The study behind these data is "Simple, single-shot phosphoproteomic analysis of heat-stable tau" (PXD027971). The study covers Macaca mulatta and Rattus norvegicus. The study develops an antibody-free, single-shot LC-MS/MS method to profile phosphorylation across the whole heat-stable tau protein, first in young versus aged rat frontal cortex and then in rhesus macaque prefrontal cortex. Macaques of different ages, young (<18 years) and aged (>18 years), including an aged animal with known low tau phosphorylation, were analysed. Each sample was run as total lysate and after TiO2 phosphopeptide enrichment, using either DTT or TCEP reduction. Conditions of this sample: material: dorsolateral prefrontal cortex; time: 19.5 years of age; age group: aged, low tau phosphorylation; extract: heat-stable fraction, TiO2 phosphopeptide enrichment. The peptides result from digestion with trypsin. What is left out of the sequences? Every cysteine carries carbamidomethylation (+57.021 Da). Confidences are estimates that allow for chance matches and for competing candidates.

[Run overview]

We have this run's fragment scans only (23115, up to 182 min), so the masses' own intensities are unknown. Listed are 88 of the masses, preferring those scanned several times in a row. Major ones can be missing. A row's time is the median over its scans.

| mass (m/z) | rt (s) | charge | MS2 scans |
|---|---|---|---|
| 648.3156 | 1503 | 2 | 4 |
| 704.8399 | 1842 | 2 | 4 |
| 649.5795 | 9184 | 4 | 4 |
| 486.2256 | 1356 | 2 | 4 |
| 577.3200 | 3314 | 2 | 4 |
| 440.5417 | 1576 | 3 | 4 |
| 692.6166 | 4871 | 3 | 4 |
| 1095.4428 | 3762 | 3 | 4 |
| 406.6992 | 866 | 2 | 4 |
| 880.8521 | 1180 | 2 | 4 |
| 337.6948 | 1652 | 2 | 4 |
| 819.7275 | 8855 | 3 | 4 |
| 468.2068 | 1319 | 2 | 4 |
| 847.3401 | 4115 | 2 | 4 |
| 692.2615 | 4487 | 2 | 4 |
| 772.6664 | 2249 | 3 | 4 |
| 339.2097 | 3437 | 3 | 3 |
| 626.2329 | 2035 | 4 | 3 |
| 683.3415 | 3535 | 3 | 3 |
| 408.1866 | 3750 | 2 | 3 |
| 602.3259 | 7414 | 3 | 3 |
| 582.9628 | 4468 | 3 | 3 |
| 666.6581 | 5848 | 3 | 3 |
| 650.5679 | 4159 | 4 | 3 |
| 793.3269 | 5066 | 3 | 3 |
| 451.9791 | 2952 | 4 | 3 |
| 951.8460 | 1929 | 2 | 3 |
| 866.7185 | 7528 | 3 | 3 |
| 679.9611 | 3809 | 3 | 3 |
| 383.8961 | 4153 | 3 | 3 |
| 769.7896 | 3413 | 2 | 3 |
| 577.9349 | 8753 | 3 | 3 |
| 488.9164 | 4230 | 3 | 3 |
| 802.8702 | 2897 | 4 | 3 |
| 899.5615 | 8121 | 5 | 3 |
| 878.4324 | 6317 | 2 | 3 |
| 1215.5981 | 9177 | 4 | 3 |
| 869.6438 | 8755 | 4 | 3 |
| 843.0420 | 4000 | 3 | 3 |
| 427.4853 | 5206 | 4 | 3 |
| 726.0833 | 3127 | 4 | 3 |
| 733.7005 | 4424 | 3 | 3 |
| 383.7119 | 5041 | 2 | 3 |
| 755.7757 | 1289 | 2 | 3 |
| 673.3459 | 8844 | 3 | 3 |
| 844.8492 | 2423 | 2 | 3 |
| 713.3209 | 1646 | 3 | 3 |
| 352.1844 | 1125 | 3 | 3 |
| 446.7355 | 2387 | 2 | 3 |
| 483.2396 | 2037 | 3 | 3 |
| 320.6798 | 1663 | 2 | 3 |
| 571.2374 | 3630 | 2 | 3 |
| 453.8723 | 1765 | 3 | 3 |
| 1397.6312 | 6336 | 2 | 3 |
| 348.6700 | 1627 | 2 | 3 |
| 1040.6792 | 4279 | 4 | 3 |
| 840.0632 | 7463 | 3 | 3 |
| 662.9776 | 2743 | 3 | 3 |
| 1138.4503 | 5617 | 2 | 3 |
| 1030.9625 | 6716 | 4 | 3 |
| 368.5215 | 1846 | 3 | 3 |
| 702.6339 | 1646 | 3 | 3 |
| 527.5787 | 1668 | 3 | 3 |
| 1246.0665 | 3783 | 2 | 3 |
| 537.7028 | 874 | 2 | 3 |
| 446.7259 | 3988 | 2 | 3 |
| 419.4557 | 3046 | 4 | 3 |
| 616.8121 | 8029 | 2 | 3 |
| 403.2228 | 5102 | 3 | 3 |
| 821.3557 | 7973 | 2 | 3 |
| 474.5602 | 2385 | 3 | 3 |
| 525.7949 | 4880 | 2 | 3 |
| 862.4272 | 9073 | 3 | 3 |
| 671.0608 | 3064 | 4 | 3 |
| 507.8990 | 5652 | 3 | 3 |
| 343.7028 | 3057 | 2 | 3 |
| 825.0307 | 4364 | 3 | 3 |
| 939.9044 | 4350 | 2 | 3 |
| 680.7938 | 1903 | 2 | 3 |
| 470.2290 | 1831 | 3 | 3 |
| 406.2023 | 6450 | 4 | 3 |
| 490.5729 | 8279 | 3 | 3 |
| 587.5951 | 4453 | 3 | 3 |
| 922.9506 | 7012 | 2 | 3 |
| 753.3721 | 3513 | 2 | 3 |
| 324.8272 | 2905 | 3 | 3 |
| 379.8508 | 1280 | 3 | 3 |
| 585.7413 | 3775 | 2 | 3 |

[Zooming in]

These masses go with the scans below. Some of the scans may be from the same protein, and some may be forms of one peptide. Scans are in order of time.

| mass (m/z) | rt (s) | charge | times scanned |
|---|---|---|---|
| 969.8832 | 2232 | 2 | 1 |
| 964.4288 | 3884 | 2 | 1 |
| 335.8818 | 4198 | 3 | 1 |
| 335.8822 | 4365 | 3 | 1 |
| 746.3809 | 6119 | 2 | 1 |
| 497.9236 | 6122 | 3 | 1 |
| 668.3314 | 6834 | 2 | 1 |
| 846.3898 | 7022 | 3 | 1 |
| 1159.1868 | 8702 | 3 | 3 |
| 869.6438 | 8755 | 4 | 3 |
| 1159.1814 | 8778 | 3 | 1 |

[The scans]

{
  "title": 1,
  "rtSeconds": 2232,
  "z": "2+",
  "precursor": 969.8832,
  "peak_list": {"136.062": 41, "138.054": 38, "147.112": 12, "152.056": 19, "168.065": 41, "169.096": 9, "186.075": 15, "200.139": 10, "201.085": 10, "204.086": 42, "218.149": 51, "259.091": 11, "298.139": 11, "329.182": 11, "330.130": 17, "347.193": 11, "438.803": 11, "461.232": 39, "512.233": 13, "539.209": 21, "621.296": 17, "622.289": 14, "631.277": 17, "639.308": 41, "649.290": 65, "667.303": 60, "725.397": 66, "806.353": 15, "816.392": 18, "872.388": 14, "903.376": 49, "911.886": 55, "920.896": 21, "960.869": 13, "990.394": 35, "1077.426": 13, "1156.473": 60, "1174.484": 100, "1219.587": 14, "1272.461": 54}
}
Top hit: EAELSHPSS[+79.9663]DSEENEAK
Match probability: 70%
Other contenders: EAELSHPS[+79.9663]SDSEENEAK, probability 20%; EAELSHPSSDS[+79.9663]EENEAK, probability 10%
The doubt is over which residue is modified.
Source protein: Transient receptor potential cation channel subfamily M member 3 (TRPM3, F6PN17)
Marked peaks (top candidate): 147.112 is y1, 200.139 is y2-18, 201.085 is b2, 218.149 is y2, 259.091 is int EE, 329.182 is y3-18, 330.130 is b3, 347.193 is y3, 461.232 is y4, 512.233 is b5-18, 639.308 is a6, 649.290 is b6-18, 667.303 is b6, 806.353 is y7, 903.376 is y8-18, 920.896 is precursor-98(2+), 960.869 is precursor-18(2+), 990.394 is y9-98, 1077.426 is y10-98, 1174.484 is y11-98, 1272.461 is y11

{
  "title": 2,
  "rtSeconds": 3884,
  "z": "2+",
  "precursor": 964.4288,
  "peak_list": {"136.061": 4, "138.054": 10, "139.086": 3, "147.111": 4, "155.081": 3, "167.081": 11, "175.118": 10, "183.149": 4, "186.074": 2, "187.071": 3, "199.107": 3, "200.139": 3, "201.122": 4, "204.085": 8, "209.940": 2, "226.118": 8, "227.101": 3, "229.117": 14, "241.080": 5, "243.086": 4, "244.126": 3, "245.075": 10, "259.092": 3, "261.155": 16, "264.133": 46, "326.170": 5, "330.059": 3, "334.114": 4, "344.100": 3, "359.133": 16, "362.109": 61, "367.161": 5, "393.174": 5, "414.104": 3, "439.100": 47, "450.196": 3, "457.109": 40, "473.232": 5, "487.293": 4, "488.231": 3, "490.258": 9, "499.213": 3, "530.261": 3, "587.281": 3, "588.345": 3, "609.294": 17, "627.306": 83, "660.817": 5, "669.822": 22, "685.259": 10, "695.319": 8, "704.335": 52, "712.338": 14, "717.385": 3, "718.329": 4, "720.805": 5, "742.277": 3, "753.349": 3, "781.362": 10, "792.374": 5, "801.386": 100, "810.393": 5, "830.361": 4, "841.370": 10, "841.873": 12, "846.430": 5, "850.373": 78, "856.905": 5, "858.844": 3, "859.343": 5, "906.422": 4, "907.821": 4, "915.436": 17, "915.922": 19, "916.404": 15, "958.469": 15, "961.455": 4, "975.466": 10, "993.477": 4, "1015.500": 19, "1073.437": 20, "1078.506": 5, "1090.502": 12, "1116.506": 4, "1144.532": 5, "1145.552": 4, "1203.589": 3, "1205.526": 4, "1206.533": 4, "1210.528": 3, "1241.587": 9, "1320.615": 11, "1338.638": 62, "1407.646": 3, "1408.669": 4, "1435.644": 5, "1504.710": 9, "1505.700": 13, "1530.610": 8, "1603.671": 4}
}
Top hit: VEPPS[+79.9663]PPEGPPHPGPDGGK
Match probability: 99%
Other contenders: none close
Source protein: CRACD like (CRACDL, A0A1D5Q703)
Marked peaks: 147.111 is y1, 155.081 is int GP, 187.071 is int EG, 199.107 is int EP-28, 201.122 is a2, 227.101 is int EP, 229.117 is b2, 244.126 is y3-17, 261.155 is y3, 326.170 is b3, 344.100 is int PPS[+79.9663]-18, 362.109 is int PPS[+79.9663], 367.161 is int PGPD, 473.232 is y5, 609.294 is y7-18, 627.306 is y7, 660.817 is y14-18(2+), 669.822 is y14(2+), 685.259 is int PPS[+79.9663]PPE, 704.335 is y15-98(2+), 801.386 is y17-98(2+), 841.370 is y17-18(2+), 841.873 is y17-18(2+) M+1, 850.373 is y17(2+), 915.436 is precursor-98(2+), 958.469 is y10, 1015.500 is y11, 1144.532 is y12, 1241.587 is y13, 1320.615 is y14-18, 1338.638 is y14, 1407.646 is y15-98, 1504.710 is y16-98

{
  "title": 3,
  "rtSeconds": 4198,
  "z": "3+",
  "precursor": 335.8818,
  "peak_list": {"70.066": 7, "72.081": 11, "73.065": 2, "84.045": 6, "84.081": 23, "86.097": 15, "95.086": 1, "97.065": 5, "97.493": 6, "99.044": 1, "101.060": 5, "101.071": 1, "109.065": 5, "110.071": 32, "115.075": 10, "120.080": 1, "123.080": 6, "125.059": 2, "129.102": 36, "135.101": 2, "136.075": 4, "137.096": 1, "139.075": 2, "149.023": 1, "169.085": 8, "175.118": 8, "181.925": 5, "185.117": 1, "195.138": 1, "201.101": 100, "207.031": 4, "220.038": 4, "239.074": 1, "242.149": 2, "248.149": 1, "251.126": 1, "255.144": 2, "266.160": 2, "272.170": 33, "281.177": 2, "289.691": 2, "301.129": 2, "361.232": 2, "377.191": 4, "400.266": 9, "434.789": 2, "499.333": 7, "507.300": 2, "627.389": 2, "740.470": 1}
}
Top hit: HKLQVKPR
Match probability: 99%
Other contenders: none close
Source protein: CRACD like (CRACDL, A0A1D5Q703)
Marked peaks: 70.066 is immonium P, 72.081 is immonium V, 84.045 is immonium Q-17, 84.081 is immonium K-17, 86.097 is immonium L/I, 101.071 is immonium Q, 110.071 is immonium H, 175.118 is y1, 248.149 is b2-18, 255.144 is y2-17, 266.160 is b2, 272.170 is y2, 361.232 is b3-18, 400.266 is y3, 434.789 is y7(2+), 499.333 is y4, 507.300 is b4, 627.389 is y5, 740.470 is y6

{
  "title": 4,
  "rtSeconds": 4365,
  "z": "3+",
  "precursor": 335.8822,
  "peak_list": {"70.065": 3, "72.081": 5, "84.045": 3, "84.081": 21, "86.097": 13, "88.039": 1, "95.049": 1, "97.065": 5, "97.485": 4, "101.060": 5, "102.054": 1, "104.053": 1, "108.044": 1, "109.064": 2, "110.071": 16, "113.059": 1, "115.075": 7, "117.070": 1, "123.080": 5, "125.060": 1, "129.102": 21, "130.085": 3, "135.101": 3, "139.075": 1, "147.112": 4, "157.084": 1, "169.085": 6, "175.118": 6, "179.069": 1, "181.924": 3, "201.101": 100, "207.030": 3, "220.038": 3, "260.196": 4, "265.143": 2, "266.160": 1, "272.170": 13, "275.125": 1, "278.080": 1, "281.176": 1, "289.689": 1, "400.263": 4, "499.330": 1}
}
Same precursor as scan 3, but 3 min later. Recurring here: that scan's b2, y1, y2, y3 and y4.
Top hit: HKLQVKPR
Match probability: 98%
Other contenders: none close
Source protein: CRACD like (CRACDL, A0A1D5Q703)
Marked peaks: 70.065 is immonium P, 72.081 is immonium V, 84.045 is immonium Q-17, 84.081 is immonium K-17, 86.097 is immonium L/I, 110.071 is immonium H, 175.118 is y1, 266.160 is b2, 272.170 is y2, 400.263 is y3, 499.330 is y4

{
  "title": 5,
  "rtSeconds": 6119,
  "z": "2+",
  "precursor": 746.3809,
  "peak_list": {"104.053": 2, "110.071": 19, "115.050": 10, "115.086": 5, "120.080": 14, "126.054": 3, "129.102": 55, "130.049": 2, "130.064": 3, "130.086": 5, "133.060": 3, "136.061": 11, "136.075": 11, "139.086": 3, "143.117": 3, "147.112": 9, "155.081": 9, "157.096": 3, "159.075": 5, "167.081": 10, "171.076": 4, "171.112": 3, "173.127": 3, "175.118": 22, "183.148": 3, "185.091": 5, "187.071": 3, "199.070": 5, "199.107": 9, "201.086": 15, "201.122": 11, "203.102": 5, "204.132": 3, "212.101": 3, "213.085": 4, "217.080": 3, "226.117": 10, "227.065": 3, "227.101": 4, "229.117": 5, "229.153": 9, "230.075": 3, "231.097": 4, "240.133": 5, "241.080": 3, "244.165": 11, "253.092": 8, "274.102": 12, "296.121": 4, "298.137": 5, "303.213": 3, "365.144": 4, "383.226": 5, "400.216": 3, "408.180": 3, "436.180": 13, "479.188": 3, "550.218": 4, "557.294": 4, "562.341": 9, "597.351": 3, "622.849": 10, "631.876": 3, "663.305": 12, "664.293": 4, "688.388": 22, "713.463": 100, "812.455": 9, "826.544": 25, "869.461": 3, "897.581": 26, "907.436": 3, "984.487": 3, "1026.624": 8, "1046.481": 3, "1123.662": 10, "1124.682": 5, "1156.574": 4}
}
Top hit: GGSS[+79.9663]PEALPSLLKR
Match probability: 55%
Other contenders: GGS[+79.9663]SPEALPSLLKR, probability 40%
The doubt is over which residue is modified.
Source protein: Microtubule actin crosslinking factor 1 (MACF1, A0A5F7ZRN9)
Marked peaks (top candidate): 115.050 is b2, 175.118 is y1, 298.137 is int PEA, 303.213 is y2, 562.341 is y10(2+), 713.463 is y6, 826.544 is y7, 897.581 is y8, 1026.624 is y9, 1123.662 is y10

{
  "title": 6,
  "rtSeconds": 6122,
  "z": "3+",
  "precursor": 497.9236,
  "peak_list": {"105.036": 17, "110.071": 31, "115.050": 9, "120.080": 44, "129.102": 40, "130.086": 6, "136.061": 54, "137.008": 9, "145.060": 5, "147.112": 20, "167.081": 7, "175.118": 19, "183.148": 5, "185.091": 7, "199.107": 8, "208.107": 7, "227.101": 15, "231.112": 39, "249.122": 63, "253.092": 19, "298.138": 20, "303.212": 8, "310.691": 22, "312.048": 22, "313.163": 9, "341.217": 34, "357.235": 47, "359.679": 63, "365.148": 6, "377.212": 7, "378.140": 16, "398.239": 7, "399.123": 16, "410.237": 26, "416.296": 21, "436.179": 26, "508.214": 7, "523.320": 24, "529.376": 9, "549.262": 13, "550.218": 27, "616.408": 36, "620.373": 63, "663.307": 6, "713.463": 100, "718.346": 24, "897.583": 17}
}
Top hit: GGSS[+79.9663]PEALPSLLKR
Match probability: 70%
Other contenders: GGS[+79.9663]SPEALPSLLKR, probability 25%
The doubt is over which residue is modified.
Source protein: Microtubule actin crosslinking factor 1 (MACF1, A0A5F7ZRN9)
Marked peaks (top candidate): 115.050 is b2, 175.118 is y1, 298.138 is int PEA, 303.212 is y2, 357.235 is y6(2+), 416.296 is y3, 529.376 is y4, 616.408 is y5, 713.463 is y6, 897.583 is y8

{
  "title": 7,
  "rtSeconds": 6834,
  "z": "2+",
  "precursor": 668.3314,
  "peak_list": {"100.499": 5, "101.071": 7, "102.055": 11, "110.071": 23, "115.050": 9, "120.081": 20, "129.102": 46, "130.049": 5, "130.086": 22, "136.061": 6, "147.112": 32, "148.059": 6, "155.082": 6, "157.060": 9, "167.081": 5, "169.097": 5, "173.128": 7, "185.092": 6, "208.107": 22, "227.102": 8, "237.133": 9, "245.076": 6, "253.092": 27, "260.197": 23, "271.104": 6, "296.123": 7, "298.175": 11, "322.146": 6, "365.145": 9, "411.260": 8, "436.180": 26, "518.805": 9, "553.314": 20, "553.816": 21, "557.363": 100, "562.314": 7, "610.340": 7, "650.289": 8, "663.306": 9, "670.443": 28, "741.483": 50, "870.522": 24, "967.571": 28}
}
Top hit: GGSS[+79.9663]PEALPSLLK
Match probability: 95%
Other contenders: none close
Source protein: Microtubule actin crosslinking factor 1 (MACF1, A0A5F7ZRN9)
Marked peaks: 102.055 is immonium E, 115.050 is b2, 129.102 is y1-18, 130.086 is y1-17, 147.112 is y1, 167.081 is int PS-18, 185.092 is int PS, 227.102 is int PE, 260.197 is y2, 271.104 is b4-98, 298.175 is int LPS, 411.260 is int LPSL, 518.805 is y10-98(2+), 557.363 is y5, 562.314 is y11-98(2+), 670.443 is y6, 741.483 is y7, 870.522 is y8, 967.571 is y9

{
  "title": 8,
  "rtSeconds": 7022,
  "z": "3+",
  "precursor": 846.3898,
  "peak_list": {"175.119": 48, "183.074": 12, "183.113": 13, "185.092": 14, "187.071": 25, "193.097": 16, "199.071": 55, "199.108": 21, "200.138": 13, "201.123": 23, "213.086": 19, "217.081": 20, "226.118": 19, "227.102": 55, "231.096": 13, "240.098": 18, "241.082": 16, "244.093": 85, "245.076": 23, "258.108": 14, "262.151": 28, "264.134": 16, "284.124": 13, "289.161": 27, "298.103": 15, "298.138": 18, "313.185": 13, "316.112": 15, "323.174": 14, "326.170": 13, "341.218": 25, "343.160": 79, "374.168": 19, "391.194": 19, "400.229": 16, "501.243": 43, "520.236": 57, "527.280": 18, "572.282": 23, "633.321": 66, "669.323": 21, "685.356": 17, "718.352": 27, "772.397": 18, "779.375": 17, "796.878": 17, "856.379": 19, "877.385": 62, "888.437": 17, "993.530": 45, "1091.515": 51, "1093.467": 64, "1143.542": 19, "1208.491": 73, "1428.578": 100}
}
Top hit: NEVIAIESGPVGYDSEDELEESR
Match probability: 99%
Other contenders: none close
Source protein: CRACD like (CRACDL, A0A1D5Q703)
Marked peaks: 175.119 is y1, 199.071 is int ES-18, 217.081 is int ES, 244.093 is b2, 245.076 is int ED, 262.151 is y2, 343.160 is b3, 374.168 is y3-17, 391.194 is y3, 520.236 is y4, 527.280 is b5, 633.321 is y5, 877.385 is y7, 1093.467 is y9, 1208.491 is y10, 1428.578 is y12

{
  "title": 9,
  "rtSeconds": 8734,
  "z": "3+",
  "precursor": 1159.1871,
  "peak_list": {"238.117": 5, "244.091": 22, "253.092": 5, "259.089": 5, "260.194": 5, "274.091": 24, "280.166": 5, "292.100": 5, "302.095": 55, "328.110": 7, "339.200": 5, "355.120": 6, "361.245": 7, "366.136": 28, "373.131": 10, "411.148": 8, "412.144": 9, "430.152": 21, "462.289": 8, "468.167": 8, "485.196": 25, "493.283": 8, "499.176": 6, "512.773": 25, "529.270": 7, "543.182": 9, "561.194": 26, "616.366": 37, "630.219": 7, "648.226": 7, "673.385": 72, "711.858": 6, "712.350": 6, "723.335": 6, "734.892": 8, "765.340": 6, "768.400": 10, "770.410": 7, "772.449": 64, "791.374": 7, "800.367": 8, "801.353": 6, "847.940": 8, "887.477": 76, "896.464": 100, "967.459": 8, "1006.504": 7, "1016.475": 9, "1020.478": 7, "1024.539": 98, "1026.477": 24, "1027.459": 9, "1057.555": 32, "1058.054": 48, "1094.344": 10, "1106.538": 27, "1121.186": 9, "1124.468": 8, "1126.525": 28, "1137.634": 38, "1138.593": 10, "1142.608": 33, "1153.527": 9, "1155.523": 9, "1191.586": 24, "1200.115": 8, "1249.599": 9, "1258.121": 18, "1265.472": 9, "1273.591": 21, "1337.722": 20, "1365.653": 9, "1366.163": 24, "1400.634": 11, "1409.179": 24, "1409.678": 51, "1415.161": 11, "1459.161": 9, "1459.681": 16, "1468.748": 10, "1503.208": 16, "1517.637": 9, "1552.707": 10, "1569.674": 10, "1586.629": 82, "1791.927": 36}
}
Top hit: GEDAGMSSEDDGLPRS[+79.9663]PPEMSLLHDVGPGTTIK
Match probability: 99%
Other contenders: none close
Source protein: CRACD like (CRACDL, A0A1D5Q703)
Marked peaks: 244.091 is int DAG, 253.092 is int HD, 260.194 is y2, 302.095 is b3, 355.120 is b4-18, 361.245 is y3, 373.131 is b4, 412.144 is b5-18, 430.152 is b5, 462.289 is y4, 512.773 is y10(2+), 543.182 is b6-18, 561.194 is b6, 616.366 is y6, 630.219 is b7-18, 648.226 is b7, 673.385 is y7, 734.892 is y14(2+), 772.449 is y8, 847.940 is y16(2+), 887.477 is y9, 896.464 is y17(2+), 1024.539 is y10, 1057.555 is y20-98(2+), 1058.054 is y20-98(2+) M+1, 1094.344 is b11, 1106.538 is y20(2+), 1126.525 is precursor-98(3+), 1137.634 is y11, 1142.608 is y22-98(2+), 1153.527 is precursor-17(3+), 1191.586 is y22(2+), 1200.115 is y23-98(2+), 1337.722 is y13, 1365.653 is y26-98(2+), 1366.163 is y26-98(2+) M+1, 1409.179 is y27-98(2+), 1409.678 is y27-98(2+) M+1, 1468.748 is y14, 1503.208 is y29-98(2+), 1517.637 is b15, 1586.629 is b16-98, 1791.927 is y17

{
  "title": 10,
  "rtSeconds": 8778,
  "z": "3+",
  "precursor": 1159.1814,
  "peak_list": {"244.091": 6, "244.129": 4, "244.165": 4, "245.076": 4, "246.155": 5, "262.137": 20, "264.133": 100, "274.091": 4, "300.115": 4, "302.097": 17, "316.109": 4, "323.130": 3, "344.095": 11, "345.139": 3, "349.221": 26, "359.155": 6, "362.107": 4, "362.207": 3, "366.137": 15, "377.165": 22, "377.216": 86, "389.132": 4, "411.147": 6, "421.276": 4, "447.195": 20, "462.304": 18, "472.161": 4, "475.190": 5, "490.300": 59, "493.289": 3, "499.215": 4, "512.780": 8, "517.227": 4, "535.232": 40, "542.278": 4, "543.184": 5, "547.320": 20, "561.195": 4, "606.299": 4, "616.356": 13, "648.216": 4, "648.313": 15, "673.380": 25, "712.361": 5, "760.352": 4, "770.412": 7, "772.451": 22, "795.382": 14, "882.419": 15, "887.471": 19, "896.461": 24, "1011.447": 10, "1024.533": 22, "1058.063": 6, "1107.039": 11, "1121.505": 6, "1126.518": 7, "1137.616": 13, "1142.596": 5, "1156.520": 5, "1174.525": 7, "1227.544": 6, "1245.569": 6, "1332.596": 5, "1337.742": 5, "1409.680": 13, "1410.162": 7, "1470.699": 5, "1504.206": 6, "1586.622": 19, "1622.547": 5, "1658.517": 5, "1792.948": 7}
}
Same precursor as scan 9. Shared peaks include that scan's y7, y8, y9, y10, y10(2+), y11, y13 and y17(2+).
Top hit: GEDAGMSSEDDGLPRS[+79.9663]PPEMSLLHDVGPGTTIK
Match probability: 90%
Other contenders: none close
Source protein: CRACD like (CRACDL, A0A1D5Q703)
Marked peaks: 244.091 is int DAG, 302.097 is b3, 316.109 is int EDA, 344.095 is int S[+79.9663]PP-18, 362.107 is int S[+79.9663]PP, 512.780 is y10(2+), 543.184 is b6-18, 561.195 is b6, 616.356 is y6, 648.216 is b7, 673.380 is y7, 772.451 is y8, 887.471 is y9, 896.461 is y17(2+), 1024.533 is y10, 1126.518 is precursor-98(3+), 1137.616 is y11, 1142.596 is y22-98(2+), 1337.742 is y13, 1586.622 is b16-98

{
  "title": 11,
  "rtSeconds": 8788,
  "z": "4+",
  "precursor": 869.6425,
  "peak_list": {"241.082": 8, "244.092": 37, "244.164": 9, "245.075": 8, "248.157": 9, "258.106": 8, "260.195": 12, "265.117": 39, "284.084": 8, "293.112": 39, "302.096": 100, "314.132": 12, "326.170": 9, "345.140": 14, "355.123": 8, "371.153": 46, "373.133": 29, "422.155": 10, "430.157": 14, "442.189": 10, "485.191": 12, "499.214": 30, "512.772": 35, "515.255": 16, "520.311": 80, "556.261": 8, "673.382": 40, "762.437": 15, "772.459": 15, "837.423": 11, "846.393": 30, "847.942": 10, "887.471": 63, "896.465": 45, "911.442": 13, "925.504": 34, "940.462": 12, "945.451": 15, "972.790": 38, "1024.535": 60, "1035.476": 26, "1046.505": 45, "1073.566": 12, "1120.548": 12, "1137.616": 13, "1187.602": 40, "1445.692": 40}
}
The same neutral mass as scan 9, in a different charge state. Shared peaks include that scan's y7, y8, y9, y10, y10(2+), y11, y16(2+) and y17(2+).
Top hit: GEDAGMSSEDDGLPRS[+79.9663]PPEMSLLHDVGPGTTIK
Match probability: 50%
Other contenders: GEDAGMSS[+79.9663]EDDGLPRSPPEMSLLHDVGPGTTIK, probability 20%; GEDAGMS[+79.9663]SEDDGLPRSPPEMSLLHDVGPGTTIK, probability 15%
The doubt is over which residue is modified.
Source protein: CRACD like (CRACDL, A0A1D5Q703)
Marked peaks (top candidate): 244.092 is int DAG, 260.195 is y2, 284.084 is b3-18, 302.096 is b3, 345.140 is a4, 355.123 is b4-18, 373.133 is b4, 430.157 is b5, 512.772 is y10(2+), 673.382 is y7, 772.459 is y8, 847.942 is y16(2+), 887.471 is y9, 896.465 is y17(2+), 1024.535 is y10, 1137.616 is y11

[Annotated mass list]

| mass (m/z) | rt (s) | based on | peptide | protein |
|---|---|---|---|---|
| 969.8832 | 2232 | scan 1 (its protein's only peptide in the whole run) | EAELSHPSS[+79.9663]DSEENEAK (site uncertain) | TRPM3 (rests on one peptide) |
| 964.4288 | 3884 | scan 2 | VEPPS[+79.9663]PPEGPPHPGPDGGK | CRACDL |
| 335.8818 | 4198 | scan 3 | HKLQVKPR | CRACDL |
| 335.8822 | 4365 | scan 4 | HKLQVKPR | CRACDL |
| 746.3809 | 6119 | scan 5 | GGSS[+79.9663]PEALPSLLKR (site uncertain) | MACF1 |
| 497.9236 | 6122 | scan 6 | GGSS[+79.9663]PEALPSLLKR (site uncertain) | MACF1 |
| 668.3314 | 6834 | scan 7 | GGSS[+79.9663]PEALPSLLK | MACF1 |
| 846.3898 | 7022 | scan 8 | NEVIAIESGPVGYDSEDELEESR | CRACDL |
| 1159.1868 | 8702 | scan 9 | GEDAGMSSEDDGLPRS[+79.9663]PPEMSLLHDVGPGTTIK | CRACDL |
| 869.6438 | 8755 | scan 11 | GEDAGMSSEDDGLPRS[+79.9663]PPEMSLLHDVGPGTTIK (site uncertain) | CRACDL |
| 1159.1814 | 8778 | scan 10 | GEDAGMSSEDDGLPRS[+79.9663]PPEMSLLHDVGPGTTIK | CRACDL |

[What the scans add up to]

- Scans 2, 3, 4, 8, 9, 10 and 11: 4 peptides of CRACD like (CRACDL, A0A1D5Q703). These scans cover residues 89-111, 176-208, 254-261 and 380-398 of its 1055 residues.
- Scans 5, 6 and 7: 2 peptides of Microtubule actin crosslinking factor 1 (MACF1, A0A5F7ZRN9). These scans cover residues 1981-1994 of its 5611 residues.